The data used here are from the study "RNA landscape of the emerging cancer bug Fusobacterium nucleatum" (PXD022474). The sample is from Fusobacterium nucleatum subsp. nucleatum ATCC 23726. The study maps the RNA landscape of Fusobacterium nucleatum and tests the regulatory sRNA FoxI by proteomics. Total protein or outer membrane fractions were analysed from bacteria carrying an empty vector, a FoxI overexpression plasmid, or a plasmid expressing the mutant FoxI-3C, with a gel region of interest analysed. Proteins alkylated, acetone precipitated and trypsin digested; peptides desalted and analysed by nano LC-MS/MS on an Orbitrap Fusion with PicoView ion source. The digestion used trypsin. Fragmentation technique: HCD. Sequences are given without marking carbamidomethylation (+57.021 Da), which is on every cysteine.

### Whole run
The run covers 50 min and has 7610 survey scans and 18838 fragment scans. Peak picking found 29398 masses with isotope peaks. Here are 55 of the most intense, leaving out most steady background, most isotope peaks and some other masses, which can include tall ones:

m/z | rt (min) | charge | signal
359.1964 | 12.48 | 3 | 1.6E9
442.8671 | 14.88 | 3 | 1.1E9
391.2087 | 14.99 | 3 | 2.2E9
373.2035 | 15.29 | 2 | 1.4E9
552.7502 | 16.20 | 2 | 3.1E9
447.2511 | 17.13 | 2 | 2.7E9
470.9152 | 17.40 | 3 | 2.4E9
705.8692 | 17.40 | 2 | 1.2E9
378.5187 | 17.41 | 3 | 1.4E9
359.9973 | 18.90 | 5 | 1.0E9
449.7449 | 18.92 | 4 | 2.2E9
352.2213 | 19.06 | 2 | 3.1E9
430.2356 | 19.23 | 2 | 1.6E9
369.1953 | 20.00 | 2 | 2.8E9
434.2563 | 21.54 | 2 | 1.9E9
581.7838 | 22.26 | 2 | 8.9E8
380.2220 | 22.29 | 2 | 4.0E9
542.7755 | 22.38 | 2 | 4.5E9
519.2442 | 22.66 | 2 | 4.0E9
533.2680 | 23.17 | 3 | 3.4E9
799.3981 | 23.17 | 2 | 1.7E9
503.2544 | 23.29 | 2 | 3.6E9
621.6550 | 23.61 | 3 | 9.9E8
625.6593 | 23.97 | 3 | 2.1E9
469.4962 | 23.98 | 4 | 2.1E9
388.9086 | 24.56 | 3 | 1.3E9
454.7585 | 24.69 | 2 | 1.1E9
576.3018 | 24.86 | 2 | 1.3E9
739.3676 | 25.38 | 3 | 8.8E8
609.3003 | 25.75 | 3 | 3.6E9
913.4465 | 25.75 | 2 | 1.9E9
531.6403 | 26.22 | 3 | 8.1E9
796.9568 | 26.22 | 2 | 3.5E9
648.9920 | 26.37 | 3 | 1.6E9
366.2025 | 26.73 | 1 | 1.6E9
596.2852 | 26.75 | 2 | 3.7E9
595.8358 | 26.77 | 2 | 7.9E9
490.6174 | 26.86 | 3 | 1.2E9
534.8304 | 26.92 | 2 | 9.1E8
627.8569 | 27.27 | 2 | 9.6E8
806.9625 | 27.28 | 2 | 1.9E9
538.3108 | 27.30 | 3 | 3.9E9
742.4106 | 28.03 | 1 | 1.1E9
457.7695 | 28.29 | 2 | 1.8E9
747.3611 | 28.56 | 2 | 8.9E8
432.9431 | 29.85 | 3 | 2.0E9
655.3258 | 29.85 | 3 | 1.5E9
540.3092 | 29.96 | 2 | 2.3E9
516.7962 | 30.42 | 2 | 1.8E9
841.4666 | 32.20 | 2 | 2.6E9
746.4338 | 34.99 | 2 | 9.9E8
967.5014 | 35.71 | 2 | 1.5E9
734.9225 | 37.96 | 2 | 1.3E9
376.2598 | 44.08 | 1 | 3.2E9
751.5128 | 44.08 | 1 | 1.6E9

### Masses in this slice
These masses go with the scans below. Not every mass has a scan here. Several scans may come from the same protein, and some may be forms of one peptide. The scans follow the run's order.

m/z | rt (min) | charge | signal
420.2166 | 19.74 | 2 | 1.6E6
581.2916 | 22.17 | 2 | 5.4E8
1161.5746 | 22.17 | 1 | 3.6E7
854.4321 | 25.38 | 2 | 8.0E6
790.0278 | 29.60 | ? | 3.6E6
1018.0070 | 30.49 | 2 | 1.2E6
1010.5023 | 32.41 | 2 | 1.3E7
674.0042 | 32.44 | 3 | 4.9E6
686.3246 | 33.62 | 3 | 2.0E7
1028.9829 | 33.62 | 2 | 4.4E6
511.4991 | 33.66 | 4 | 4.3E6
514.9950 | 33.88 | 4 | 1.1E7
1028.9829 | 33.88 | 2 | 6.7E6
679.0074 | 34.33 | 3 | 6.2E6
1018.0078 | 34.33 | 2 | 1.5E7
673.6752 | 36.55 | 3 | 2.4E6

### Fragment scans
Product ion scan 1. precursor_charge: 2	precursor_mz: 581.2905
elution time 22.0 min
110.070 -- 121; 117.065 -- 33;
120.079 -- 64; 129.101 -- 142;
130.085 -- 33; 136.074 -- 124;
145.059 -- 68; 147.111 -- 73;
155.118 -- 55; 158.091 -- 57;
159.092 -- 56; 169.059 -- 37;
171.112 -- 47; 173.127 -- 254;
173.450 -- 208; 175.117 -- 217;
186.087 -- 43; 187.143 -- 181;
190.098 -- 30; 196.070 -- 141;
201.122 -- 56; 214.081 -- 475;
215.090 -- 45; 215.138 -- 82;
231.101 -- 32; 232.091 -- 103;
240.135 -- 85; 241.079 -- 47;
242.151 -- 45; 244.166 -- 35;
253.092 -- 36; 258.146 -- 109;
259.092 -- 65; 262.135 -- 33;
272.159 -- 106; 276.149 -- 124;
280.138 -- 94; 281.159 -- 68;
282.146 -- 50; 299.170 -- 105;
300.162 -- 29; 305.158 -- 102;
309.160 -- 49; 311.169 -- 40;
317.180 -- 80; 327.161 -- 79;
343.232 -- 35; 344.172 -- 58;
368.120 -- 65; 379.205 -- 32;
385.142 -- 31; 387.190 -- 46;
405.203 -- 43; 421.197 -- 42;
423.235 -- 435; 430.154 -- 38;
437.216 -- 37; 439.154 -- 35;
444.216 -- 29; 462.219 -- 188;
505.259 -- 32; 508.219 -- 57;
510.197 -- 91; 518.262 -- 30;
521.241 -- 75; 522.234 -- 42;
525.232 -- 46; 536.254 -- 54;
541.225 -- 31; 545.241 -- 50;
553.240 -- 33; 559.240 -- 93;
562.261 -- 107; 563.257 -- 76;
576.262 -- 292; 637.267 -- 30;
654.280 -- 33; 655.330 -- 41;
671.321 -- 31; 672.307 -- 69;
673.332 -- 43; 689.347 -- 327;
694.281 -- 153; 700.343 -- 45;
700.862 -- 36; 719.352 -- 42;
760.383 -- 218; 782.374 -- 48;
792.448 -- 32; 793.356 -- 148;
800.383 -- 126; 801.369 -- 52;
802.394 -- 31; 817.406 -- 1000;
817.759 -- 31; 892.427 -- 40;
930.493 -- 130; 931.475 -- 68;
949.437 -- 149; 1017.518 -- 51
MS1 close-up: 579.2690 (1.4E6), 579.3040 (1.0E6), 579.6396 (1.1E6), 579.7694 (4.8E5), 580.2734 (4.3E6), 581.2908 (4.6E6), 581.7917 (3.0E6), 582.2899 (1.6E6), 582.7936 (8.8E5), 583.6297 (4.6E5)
Candidate sequences:
- GSSLGALNGEEK | 99%
Protein: Elongation factor Tu (tuf, Q8R603)
Peak assignments: 117.065 a2 | 129.101 y1-H2O | 130.085 y1-NH3 | 145.059 b2 | 147.111 y1 | 214.081 b3-H2O | 232.091 b3 | 242.151 int. LGA | 258.146 y2-H2O | 299.170 int. ALN | 327.161 b4-H2O | 387.190 y3-H2O | 405.203 y3 | 430.154 int. NGEE | 444.216 y4-H2O | 462.219 y4 | 559.240 y5-NH3 | 576.262 y5 | 689.347 y6 | 760.383 y7 | 800.383 y8-NH3 | 817.406 y8 | 930.493 y9 | 1017.518 y10

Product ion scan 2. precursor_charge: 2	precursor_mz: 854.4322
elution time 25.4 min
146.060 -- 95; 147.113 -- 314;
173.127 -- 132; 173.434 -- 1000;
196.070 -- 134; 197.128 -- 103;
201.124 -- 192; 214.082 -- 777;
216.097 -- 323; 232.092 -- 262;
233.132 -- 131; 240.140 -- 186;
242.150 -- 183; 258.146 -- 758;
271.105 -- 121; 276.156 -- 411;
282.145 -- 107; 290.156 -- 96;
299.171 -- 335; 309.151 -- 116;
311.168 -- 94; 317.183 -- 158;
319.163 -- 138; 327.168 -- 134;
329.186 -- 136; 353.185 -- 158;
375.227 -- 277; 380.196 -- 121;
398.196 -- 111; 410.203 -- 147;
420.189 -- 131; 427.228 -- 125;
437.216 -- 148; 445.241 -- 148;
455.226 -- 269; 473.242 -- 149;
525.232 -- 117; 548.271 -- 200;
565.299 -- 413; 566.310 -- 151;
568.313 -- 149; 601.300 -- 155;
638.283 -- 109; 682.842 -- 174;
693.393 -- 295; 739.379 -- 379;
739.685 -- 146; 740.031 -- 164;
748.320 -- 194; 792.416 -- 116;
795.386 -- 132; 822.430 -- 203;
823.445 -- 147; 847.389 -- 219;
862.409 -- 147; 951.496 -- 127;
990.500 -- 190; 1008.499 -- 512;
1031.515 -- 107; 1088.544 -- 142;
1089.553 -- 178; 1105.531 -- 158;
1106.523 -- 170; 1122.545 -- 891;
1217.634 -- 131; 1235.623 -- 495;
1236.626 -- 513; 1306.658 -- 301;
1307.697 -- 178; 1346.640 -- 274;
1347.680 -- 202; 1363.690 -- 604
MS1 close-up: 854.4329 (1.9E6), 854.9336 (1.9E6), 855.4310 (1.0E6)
Relative to scan 1, this peptide measures about 546.28 Da heavier. Recurring here: that scan's b3 and y1. Shifted by that mass: scan 1's y3 to 951.496 (y7 here), y4 to 1008.499 (y8 here), y5 to 1122.545 (y9 here), y6 to 1235.623 (y10 here), y7 to 1306.658 (y11 here).
Candidate sequences:
- GSSLGALNGEEKW[+3.9949]VEK | 90%
Protein: Elongation factor Tu (tuf, Q8R603)
Peak assignments: 147.113 y1 | 173.127 int. SL-CO | 201.124 int. SL | 214.082 b3-H2O | 232.092 b3 | 242.150 int. LGA | 258.146 y2-H2O | 276.156 y2 | 299.171 int. ALN | 327.168 b4-H2O | 375.227 y3 | 445.241 a6 | 455.226 b6-H2O | 473.242 b6 | 548.271 y4-NH3 | 565.299 y4 | 568.313 b7-H2O | 693.393 y5 | 739.379 b9-H2O | 822.430 y6 | 951.496 y7 | 990.500 y8-H2O | 1008.499 y8 | 1105.531 y9-NH3 | 1122.545 y9 | 1217.634 y10-H2O | 1235.623 y10 | 1236.626 y10 isotope | 1306.658 y11 | 1346.640 y12-NH3 | 1363.690 y12

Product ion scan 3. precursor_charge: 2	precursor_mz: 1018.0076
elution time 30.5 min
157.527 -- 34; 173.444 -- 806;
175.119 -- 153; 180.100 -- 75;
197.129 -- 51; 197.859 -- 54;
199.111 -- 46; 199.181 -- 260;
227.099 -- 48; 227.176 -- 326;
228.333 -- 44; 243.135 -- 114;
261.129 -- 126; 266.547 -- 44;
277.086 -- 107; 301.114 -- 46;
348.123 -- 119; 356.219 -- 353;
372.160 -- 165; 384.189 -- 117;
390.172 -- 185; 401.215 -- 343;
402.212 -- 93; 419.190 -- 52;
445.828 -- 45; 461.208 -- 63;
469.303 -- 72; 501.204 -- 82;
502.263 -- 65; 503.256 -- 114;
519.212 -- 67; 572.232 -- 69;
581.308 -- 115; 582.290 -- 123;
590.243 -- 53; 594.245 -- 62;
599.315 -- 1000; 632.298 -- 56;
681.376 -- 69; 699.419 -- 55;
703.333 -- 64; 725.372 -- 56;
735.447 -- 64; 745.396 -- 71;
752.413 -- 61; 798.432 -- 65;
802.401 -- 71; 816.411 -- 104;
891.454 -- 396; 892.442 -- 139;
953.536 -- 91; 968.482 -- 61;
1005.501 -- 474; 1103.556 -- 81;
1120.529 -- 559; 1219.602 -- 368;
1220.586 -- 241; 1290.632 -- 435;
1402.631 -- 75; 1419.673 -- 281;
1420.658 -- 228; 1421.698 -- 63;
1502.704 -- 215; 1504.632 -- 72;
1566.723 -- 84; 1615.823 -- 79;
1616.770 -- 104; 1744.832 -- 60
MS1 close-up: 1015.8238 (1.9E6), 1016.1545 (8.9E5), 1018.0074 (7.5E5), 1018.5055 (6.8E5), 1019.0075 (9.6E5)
Candidate sequences: not identified

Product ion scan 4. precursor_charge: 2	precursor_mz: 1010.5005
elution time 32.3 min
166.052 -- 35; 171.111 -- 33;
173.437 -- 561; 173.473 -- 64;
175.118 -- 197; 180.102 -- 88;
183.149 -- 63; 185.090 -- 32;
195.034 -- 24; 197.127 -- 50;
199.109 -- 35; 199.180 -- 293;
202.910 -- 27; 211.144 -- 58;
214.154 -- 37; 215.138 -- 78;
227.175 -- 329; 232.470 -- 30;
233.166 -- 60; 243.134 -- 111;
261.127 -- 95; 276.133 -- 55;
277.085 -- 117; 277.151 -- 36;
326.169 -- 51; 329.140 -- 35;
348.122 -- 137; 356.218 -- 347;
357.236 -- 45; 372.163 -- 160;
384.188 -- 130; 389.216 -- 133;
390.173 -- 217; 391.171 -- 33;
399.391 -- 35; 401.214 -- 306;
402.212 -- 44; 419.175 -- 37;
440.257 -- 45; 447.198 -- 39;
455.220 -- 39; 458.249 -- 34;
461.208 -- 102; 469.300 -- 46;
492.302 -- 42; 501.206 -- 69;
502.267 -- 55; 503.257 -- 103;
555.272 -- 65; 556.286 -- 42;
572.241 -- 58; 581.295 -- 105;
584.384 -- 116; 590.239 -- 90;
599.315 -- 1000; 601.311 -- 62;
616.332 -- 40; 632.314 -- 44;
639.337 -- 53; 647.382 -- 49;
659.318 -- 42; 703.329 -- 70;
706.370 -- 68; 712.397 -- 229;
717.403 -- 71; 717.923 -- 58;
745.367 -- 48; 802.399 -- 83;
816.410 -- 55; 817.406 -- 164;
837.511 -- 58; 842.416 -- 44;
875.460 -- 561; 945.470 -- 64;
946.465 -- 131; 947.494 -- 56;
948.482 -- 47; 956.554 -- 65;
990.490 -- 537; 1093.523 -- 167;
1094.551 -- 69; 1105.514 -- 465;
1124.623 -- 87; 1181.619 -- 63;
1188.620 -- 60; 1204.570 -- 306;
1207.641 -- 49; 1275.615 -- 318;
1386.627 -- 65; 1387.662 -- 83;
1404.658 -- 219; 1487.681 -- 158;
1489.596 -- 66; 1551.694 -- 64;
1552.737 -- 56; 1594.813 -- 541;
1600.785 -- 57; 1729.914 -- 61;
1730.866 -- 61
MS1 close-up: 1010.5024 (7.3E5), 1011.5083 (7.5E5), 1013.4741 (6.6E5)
Candidate sequences:
- ILELM[+15.9949]EAVDN[+0.9840]YIPTPER | 99%
Protein: Elongation factor Tu (tuf, Q8R603)
Peak assignments: 171.111 int. AV | 175.118 y1 | 183.149 int. IP-CO | 199.109 int. PT | 199.180 a2 | 211.144 int. IP | 215.138 int. LE-CO | 227.175 b2 | 243.134 int. LE | 261.127 int. LM[+15.9949] | 277.085 int. M[+15.9949]E | 348.122 int. M[+15.9949]EA | 356.218 b3 | 384.188 y3-NH3 | 401.214 y3 | 461.208 int. LM[+15.9949]EA | 469.300 b4 | 502.267 y4 | 581.295 y5-H2O | 599.315 y5 | 616.332 b5 | 712.397 y6 | 745.367 b6 | 816.410 b7 | 875.460 y7 | 990.490 y8 | 1105.514 y9 | 1204.570 y10 | 1275.615 y11 | 1404.658 y12 | 1551.694 y13 | 1600.785 y14-CH4SO

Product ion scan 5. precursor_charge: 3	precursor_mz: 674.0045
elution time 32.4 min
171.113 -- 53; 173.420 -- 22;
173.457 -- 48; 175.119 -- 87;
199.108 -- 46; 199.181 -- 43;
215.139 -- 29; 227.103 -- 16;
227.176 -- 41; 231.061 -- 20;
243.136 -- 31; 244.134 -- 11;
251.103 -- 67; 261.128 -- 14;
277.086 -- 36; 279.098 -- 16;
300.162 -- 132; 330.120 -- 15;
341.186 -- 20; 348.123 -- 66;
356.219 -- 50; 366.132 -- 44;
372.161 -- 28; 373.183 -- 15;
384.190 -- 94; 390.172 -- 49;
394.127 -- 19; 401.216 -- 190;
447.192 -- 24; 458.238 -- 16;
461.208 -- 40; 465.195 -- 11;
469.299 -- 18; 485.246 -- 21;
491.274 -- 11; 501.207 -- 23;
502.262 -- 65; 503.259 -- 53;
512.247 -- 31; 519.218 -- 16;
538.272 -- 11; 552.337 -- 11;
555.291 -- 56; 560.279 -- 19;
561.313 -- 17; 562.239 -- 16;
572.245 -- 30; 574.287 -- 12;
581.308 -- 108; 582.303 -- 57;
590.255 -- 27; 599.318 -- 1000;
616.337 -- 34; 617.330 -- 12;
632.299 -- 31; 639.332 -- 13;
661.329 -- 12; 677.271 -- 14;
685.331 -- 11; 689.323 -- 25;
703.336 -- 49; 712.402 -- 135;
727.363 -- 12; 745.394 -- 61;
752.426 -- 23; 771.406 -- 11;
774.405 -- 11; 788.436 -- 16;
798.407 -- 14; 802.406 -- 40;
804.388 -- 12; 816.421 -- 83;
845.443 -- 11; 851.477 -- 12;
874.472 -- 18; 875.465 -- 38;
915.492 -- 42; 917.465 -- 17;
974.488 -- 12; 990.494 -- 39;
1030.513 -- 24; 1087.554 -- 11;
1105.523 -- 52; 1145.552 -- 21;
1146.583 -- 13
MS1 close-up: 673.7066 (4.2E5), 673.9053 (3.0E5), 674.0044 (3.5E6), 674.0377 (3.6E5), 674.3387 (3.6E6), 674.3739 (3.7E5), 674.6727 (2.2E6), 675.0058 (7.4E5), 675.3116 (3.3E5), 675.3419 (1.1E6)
Same neutral mass as scan 4, in a different charge state and at about the same time. The peaks in common include scan 4's y1, y3, y4, y5, y6, y7, y8 and y9.
Candidate sequences:
- ILELM[+15.9949]EAVDN[+0.9840]YIPTPER | 99%
Protein: Elongation factor Tu (tuf, Q8R603)
Peak assignments: 171.113 int. AV | 175.119 y1 | 199.108 int. PT | 199.181 a2 | 215.139 int. LE-CO | 227.103 int. PE | 227.176 b2 | 231.061 int. DN[+0.9840] | 243.136 int. LE | 251.103 int. N[+0.9840]Y-CO | 261.128 int. LM[+15.9949] | 277.086 int. M[+15.9949]E | 279.098 int. N[+0.9840]Y | 300.162 y5++ | 348.123 int. M[+15.9949]EA | 356.219 b3 | 372.161 int. ELM[+15.9949]-H2O | 384.190 y3-NH3 | 390.172 int. ELM[+15.9949] | 394.127 int. DN[+0.9840]Y | 401.216 y3 | 447.192 int. M[+15.9949]EAV | 461.208 int. LM[+15.9949]EA | 469.299 b4 | 502.262 y4 | 503.259 int. LELM[+15.9949] | 552.337 b5-CH4SO | 581.308 y5-H2O | 599.318 y5 | 616.337 b5 | 712.402 y6 | 727.363 b6-H2O | 752.426 b7-CH4SO | 798.407 b7-H2O | 816.421 b7 | 875.465 y7 | 915.492 b8 | 990.494 y8 | 1030.513 b9 | 1105.523 y9 | 1145.552 b10

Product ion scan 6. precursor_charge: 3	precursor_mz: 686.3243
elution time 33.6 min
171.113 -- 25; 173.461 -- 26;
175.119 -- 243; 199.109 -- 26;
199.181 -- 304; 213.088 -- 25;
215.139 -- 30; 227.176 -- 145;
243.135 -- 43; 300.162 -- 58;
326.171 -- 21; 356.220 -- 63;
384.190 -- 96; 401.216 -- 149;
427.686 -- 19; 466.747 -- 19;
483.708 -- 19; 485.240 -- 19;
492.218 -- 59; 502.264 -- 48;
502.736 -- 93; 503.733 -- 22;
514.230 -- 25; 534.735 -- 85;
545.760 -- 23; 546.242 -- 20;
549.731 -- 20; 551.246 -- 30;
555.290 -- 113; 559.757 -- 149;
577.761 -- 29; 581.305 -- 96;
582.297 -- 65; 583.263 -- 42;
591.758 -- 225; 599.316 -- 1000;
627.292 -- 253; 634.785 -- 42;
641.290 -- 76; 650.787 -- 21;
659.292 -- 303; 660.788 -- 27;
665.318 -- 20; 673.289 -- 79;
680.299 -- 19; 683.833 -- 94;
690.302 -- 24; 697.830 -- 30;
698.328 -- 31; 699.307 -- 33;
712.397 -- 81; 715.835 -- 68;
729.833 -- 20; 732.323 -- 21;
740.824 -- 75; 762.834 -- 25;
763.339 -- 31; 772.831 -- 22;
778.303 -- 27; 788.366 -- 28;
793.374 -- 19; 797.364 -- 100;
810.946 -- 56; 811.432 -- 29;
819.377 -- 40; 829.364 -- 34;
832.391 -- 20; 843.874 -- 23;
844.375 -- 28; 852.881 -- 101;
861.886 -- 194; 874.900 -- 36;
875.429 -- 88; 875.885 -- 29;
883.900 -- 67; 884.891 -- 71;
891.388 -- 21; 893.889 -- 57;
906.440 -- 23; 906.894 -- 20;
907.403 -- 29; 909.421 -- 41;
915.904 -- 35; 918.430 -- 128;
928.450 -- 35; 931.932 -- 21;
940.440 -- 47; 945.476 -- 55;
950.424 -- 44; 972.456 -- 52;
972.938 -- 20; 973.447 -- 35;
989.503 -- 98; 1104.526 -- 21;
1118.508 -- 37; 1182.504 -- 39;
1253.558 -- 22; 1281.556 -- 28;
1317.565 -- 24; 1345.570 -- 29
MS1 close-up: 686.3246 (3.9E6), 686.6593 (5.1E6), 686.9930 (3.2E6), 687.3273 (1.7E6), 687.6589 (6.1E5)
Compared with scan 5, the neutral mass is about 36.96 Da heavier. The peaks in common include that scan's b2, b3, y1, y3, y4, y5, y5++ and y6. Shifted by that mass: that scan's b10 to 1182.504.
Candidate sequences:
- ILELM[+15.9949]EAVDNYIPTPER with a calcium ion in place of two protons (+37.947 Da) (unlocalised) | 90%
Protein: Elongation factor Tu (tuf, Q8R603)
Peak assignments: 175.119 y1 | 199.181 a2 | 227.176 b2 | 300.162 y5++ | 356.220 b3 | 384.190 y3-NH3 | 401.216 y3 | 485.240 y4-NH3 | 502.264 y4 | 581.305 y5-H2O | 582.297 y5-NH3 | 599.316 y5 | 712.397 y6 | 883.900 y15-CH4SO++ | 906.894 y15-H2O++ | 907.403 y15-H2O++ isotope | 915.904 y15++ | 989.503 y8 | 1104.526 y9 | 1118.508 b10-CH4SO | 1182.504 b10 | 1345.570 b11

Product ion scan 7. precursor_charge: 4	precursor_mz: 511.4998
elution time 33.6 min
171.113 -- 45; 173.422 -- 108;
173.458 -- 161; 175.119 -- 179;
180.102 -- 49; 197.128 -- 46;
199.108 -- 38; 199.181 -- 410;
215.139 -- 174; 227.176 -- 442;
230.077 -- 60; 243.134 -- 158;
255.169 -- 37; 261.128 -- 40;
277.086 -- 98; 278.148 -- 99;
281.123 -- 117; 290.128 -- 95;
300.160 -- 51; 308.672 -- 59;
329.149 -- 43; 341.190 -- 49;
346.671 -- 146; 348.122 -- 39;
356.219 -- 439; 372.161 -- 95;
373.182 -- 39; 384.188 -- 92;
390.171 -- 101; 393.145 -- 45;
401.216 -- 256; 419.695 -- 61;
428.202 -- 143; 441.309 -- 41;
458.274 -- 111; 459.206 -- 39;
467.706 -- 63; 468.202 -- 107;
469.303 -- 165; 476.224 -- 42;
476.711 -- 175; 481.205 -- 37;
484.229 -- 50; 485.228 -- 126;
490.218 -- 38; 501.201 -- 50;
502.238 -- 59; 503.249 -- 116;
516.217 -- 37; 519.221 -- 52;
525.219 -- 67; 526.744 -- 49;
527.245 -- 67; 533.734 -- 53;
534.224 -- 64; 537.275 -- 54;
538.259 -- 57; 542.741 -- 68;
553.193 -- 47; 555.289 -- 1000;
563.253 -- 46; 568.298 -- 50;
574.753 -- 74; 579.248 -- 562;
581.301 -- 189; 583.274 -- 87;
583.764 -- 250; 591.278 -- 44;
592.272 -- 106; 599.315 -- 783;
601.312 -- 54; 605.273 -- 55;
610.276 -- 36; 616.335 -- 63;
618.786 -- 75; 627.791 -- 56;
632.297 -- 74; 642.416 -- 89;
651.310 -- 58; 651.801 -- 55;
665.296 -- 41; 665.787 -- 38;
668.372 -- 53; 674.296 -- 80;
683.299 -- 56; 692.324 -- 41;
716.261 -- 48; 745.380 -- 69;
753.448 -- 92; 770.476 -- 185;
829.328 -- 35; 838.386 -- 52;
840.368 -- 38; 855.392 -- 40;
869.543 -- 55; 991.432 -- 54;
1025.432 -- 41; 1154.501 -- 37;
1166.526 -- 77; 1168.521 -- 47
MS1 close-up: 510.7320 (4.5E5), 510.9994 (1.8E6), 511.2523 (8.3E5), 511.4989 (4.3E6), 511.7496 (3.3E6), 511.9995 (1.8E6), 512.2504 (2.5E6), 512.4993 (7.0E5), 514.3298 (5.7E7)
Compared with scan 6, the neutral mass is about 13.98 Da lighter. Recurring here: that scan's b2, b3, y1, y3, y5 and y5++. Moved by the same mass: that scan's b10 to 1168.521.
Candidate sequences:
- ILELM[+15.9949]EAVDNYIPTPER and an aluminium ion in place of three protons (+23.958 Da), position not fixed by the fragments | 90%
Protein: Elongation factor Tu (tuf, Q8R603)
Peak assignments: 175.119 y1 | 199.181 a2 | 227.176 b2 | 300.160 y5++ | 329.149 int. VDN | 356.219 b3 | 372.161 int. ELM[+15.9949]-H2O | 384.188 y3-NH3 | 390.171 int. ELM[+15.9949] | 401.216 y3 | 441.309 a4 | 469.303 b4 | 581.301 y5-H2O | 599.315 y5 | 616.335 b5 | 840.368 b7 | 1168.521 b10

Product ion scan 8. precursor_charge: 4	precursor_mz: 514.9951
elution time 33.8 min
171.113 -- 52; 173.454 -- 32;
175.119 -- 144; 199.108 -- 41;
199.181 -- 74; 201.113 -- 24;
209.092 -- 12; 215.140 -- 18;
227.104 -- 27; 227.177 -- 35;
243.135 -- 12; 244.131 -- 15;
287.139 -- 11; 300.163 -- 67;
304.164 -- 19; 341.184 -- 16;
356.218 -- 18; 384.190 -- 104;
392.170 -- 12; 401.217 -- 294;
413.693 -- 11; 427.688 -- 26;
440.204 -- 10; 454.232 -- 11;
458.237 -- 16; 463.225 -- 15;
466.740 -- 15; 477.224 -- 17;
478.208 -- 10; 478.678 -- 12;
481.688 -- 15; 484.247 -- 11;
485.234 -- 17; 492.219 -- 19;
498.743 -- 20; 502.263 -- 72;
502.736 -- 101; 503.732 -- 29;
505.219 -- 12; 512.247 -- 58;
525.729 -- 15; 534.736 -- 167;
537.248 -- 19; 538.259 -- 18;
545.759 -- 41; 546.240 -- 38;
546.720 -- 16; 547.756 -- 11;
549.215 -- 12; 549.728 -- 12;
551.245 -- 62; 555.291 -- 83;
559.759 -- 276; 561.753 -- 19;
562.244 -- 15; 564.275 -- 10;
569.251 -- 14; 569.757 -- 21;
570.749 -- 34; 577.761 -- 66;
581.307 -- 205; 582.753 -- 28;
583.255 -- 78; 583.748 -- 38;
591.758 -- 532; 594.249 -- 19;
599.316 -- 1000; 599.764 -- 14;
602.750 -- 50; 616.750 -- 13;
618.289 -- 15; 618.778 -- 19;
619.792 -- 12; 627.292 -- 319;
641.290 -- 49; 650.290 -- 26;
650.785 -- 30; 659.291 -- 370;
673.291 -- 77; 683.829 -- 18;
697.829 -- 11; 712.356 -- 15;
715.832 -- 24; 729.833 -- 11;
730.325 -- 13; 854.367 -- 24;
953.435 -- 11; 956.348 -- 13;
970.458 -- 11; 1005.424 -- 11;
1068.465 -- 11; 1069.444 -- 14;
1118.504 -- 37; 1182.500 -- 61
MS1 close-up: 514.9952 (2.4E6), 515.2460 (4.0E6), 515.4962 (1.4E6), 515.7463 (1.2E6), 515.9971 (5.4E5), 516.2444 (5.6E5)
The same neutral mass as scan 6, in a different charge state and at about the same time. Recurring here: scan 6's b2, b3, b10, y1, y3, y4, y5 and y5++.
Candidate sequences:
- ILELM[+15.9949]EAVDNYIPTPER + a calcium ion in place of two protons (+37.947 Da) (site open) | 90%
Protein: Elongation factor Tu (tuf, Q8R603)
Peak assignments: 175.119 y1 | 199.181 a2 | 201.113 y3++ | 227.177 b2 | 287.139 y2-NH3 | 300.163 y5++ | 304.164 y2 | 356.218 b3 | 384.190 y3-NH3 | 401.217 y3 | 484.247 y4-H2O | 485.234 y4-NH3 | 502.263 y4 | 581.307 y5-H2O | 599.316 y5 | 854.367 b7 | 953.435 b8 | 1068.465 b9 | 1118.504 b10-CH4SO | 1182.500 b10

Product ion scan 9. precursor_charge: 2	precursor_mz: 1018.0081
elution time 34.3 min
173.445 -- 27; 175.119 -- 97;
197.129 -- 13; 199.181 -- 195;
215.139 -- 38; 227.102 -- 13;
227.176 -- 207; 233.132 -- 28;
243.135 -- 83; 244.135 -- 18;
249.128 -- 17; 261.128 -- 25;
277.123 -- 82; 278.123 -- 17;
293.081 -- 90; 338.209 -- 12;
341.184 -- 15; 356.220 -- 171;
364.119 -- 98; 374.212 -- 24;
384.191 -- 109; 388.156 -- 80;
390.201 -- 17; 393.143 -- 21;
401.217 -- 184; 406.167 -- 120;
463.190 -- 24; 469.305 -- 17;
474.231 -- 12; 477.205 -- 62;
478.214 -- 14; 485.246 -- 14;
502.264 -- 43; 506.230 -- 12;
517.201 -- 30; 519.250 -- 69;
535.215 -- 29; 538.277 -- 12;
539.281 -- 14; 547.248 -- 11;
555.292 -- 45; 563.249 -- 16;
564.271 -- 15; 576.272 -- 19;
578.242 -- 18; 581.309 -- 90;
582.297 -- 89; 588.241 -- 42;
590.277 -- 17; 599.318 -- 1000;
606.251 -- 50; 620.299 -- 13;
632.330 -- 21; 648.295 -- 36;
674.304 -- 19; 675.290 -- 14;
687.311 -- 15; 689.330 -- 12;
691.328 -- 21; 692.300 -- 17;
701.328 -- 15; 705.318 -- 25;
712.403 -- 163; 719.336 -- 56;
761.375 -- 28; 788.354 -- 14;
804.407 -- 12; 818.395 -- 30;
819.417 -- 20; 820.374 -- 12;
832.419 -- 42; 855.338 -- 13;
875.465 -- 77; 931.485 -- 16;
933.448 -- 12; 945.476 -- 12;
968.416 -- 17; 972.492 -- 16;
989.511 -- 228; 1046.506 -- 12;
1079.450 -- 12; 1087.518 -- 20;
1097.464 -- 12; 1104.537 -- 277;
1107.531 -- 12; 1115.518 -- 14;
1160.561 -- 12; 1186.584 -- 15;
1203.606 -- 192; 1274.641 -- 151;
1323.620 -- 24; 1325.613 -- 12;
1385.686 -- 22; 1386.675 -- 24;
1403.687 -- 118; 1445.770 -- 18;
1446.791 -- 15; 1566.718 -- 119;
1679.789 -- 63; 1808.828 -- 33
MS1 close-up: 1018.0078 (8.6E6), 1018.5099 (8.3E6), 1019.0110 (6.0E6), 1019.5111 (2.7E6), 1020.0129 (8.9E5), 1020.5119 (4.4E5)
Against scan 7, the neutral mass is about 7.97 Da lighter. Shared peaks include scan 7's b2, b3, b4, y1, y3 and y5. Moved by the same mass: that scan's b7 to 832.419, b10 to 1160.561.
Candidate sequences:
- ILELM[+31.9898]EAVDNYIPTPER | 90%
Protein: Elongation factor Tu (tuf, Q8R603)
Peak assignments: 175.119 y1 | 199.181 a2 | 215.139 int. LE-CO | 227.102 int. PE | 227.176 b2 | 243.135 int. LE | 249.128 int. LM[+31.9898]-CO | 277.123 int. LM[+31.9898] | 293.081 int. M[+31.9898]E | 338.209 b3-H2O | 356.220 b3 | 364.119 int. M[+31.9898]EA | 374.212 int. YIP | 384.191 y3-NH3 | 388.156 int. ELM[+31.9898]-H2O | 393.143 int. DNY | 401.217 y3 | 406.167 int. ELM[+31.9898] | 463.190 int. M[+31.9898]EAV | 469.305 b4 | 477.205 int. LM[+31.9898]EA | 502.264 y4 | 506.230 int. DNYI | 519.250 int. LELM[+31.9898] | 581.309 y5-H2O | 582.297 y5-NH3 | 599.318 y5 | 632.330 b5 | 712.403 y6 | 761.375 b6 | 832.419 b7 | 875.465 y7 | 931.485 b8 | 972.492 y8-NH3 | 989.511 y8 | 1046.506 b9 | 1087.518 y9-NH3 | 1104.537 y9 | 1160.561 b10 | 1186.584 y10-NH3 | 1203.606 y10 | 1274.641 y11 | 1323.620 b11 | 1385.686 y12-H2O | 1403.687 y12 | 1566.718 y13 | 1679.789 y14

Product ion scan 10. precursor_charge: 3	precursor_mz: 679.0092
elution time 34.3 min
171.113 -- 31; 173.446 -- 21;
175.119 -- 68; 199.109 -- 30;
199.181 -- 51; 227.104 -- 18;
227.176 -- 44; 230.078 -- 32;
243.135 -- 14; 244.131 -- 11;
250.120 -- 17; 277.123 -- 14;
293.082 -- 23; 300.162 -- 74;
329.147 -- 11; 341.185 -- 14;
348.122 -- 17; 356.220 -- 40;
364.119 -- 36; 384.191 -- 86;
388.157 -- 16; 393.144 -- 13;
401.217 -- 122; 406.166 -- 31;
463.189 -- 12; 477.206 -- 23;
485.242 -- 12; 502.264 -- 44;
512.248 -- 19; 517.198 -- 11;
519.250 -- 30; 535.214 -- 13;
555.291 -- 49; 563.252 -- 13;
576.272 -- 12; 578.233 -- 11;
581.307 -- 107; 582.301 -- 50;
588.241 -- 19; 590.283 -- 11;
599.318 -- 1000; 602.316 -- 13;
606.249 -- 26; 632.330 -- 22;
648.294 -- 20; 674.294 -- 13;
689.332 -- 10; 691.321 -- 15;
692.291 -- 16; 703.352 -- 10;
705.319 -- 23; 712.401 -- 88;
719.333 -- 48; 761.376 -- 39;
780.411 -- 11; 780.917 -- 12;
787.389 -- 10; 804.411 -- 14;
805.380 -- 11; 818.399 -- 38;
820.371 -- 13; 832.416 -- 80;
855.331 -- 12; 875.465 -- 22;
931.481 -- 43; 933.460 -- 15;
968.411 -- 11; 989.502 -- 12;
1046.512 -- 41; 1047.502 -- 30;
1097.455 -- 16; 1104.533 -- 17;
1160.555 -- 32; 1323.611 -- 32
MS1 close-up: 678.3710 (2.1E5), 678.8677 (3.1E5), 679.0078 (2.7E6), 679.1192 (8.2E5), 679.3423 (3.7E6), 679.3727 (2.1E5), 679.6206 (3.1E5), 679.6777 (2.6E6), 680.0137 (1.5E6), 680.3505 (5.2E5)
The same neutral mass as scan 9, in a different charge state and at about the same time. Recurring here: scan 9's y1, y3, y4, y5, y6, y7, y8 and y9.
Candidate sequences:
- ILELM[+31.9898]EAVDNYIPTPER | 90%
Protein: Elongation factor Tu (tuf, Q8R603)
Peak assignments: 171.113 int. AV | 175.119 y1 | 199.109 int. PT | 199.181 a2 | 227.104 int. PE | 227.176 b2 | 230.078 int. DN | 243.135 int. LE | 277.123 int. LM[+31.9898] | 293.082 int. M[+31.9898]E | 300.162 y5++ | 329.147 int. VDN | 356.220 b3 | 364.119 int. M[+31.9898]EA | 384.191 y3-NH3 | 388.157 int. ELM[+31.9898]-H2O | 393.144 int. DNY | 401.217 y3 | 406.166 int. ELM[+31.9898] | 463.189 int. M[+31.9898]EAV | 477.206 int. LM[+31.9898]EA | 485.242 y4-NH3 | 502.264 y4 | 519.250 int. LELM[+31.9898] | 581.307 y5-H2O | 599.318 y5 | 632.330 b5 | 712.401 y6 | 761.376 b6 | 832.416 b7 | 875.465 y7 | 931.481 b8 | 989.502 y8 | 1046.512 b9 | 1104.533 y9 | 1160.555 b10 | 1323.611 b11

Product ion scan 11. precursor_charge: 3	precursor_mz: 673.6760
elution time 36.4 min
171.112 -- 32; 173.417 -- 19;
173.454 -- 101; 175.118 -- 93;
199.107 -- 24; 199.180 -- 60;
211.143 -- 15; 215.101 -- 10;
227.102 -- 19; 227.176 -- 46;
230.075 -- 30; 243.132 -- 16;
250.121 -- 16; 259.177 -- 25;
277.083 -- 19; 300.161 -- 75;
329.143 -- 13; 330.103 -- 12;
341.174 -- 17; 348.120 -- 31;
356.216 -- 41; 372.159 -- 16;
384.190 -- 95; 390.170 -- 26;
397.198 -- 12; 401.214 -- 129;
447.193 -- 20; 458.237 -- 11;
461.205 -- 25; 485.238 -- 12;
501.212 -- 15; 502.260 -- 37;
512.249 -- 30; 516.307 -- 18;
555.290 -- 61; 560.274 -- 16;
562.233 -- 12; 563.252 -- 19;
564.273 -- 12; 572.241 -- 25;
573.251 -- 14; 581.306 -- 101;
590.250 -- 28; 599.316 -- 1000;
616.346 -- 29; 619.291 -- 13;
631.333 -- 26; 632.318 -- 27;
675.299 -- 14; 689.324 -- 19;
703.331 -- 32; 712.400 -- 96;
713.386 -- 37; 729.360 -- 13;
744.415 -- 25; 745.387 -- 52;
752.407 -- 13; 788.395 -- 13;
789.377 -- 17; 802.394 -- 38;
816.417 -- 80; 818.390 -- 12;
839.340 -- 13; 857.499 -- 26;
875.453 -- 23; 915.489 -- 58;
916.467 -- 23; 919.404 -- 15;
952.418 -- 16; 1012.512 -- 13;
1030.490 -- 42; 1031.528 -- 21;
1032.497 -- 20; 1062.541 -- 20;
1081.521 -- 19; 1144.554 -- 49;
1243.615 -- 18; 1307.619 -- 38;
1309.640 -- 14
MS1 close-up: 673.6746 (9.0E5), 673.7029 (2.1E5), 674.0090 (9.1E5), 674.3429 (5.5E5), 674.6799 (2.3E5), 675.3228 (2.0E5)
Relative to scan 4, this peptide measures about 0.98 Da lighter. Recurring here: scan 4's b5, b7, y1, y3, y4, y5, y6 and y7.
Candidate sequences:
- ILELM[+15.9949]EAVDNYIPTPER | 99%
Protein: Elongation factor Tu (tuf, Q8R603)
Peak assignments: 171.112 int. AV | 175.118 y1 | 199.107 int. PT | 199.180 a2 | 211.143 int. IP | 215.101 int. VD | 227.102 int. PE | 227.176 b2 | 230.075 int. DN | 243.132 int. LE | 277.083 int. M[+15.9949]E | 300.161 y5++ | 329.143 int. VDN | 348.120 int. M[+15.9949]EA | 356.216 b3 | 372.159 int. ELM[+15.9949]-H2O | 384.190 y3-NH3 | 390.170 int. ELM[+15.9949] | 401.214 y3 | 447.193 int. M[+15.9949]EAV | 461.205 int. LM[+15.9949]EA | 485.238 y4-NH3 | 502.260 y4 | 581.306 y5-H2O | 599.316 y5 | 616.346 b5 | 712.400 y6 | 745.387 b6 | 816.417 b7 | 875.453 y7 | 915.489 b8 | 1012.512 b9-H2O | 1144.554 b10 | 1243.615 b11-CH4SO | 1307.619 b11

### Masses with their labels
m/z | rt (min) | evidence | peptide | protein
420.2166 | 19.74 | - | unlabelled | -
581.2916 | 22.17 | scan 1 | GSSLGALNGEEK | tuf
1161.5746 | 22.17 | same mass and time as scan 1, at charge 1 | GSSLGALNGEEK | tuf
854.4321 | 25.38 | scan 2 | GSSLGALNGEEKW[+3.9949]VEK | tuf
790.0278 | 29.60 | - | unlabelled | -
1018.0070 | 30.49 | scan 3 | unlabelled | -
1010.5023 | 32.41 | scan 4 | ILELM[+15.9949]EAVDN[+0.9840]YIPTPER | tuf
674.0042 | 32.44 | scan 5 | ILELM[+15.9949]EAVDN[+0.9840]YIPTPER | tuf
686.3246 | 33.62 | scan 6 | ILELM[+15.9949]EAVDNYIPTPER with a calcium ion in place of two protons (+37.947 Da); the site is not settled | tuf
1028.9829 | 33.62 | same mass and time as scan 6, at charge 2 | ILELM[+15.9949]EAVDNYIPTPER, carrying a calcium ion in place of two protons (+37.947 Da) at an undetermined site | tuf
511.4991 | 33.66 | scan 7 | ILELM[+15.9949]EAVDNYIPTPER, carrying an aluminium ion in place of three protons (+23.958 Da) at an undetermined site | tuf
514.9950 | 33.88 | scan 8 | ILELM[+15.9949]EAVDNYIPTPER, carrying a calcium ion in place of two protons (+37.947 Da) at an undetermined site | tuf
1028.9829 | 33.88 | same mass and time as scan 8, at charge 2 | ILELM[+15.9949]EAVDNYIPTPER, carrying a calcium ion in place of two protons (+37.947 Da) at an undetermined site | tuf
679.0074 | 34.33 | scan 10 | ILELM[+31.9898]EAVDNYIPTPER | tuf
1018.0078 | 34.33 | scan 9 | ILELM[+31.9898]EAVDNYIPTPER | tuf
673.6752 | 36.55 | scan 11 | ILELM[+15.9949]EAVDNYIPTPER | tuf

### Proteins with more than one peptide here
- Scans 1, 2, 4, 5, 6, 7, 8, 9, 10 and 11: 3 peptides of Elongation factor Tu (tuf, Q8R603). These scans cover residues 173-205 of its 394 residues.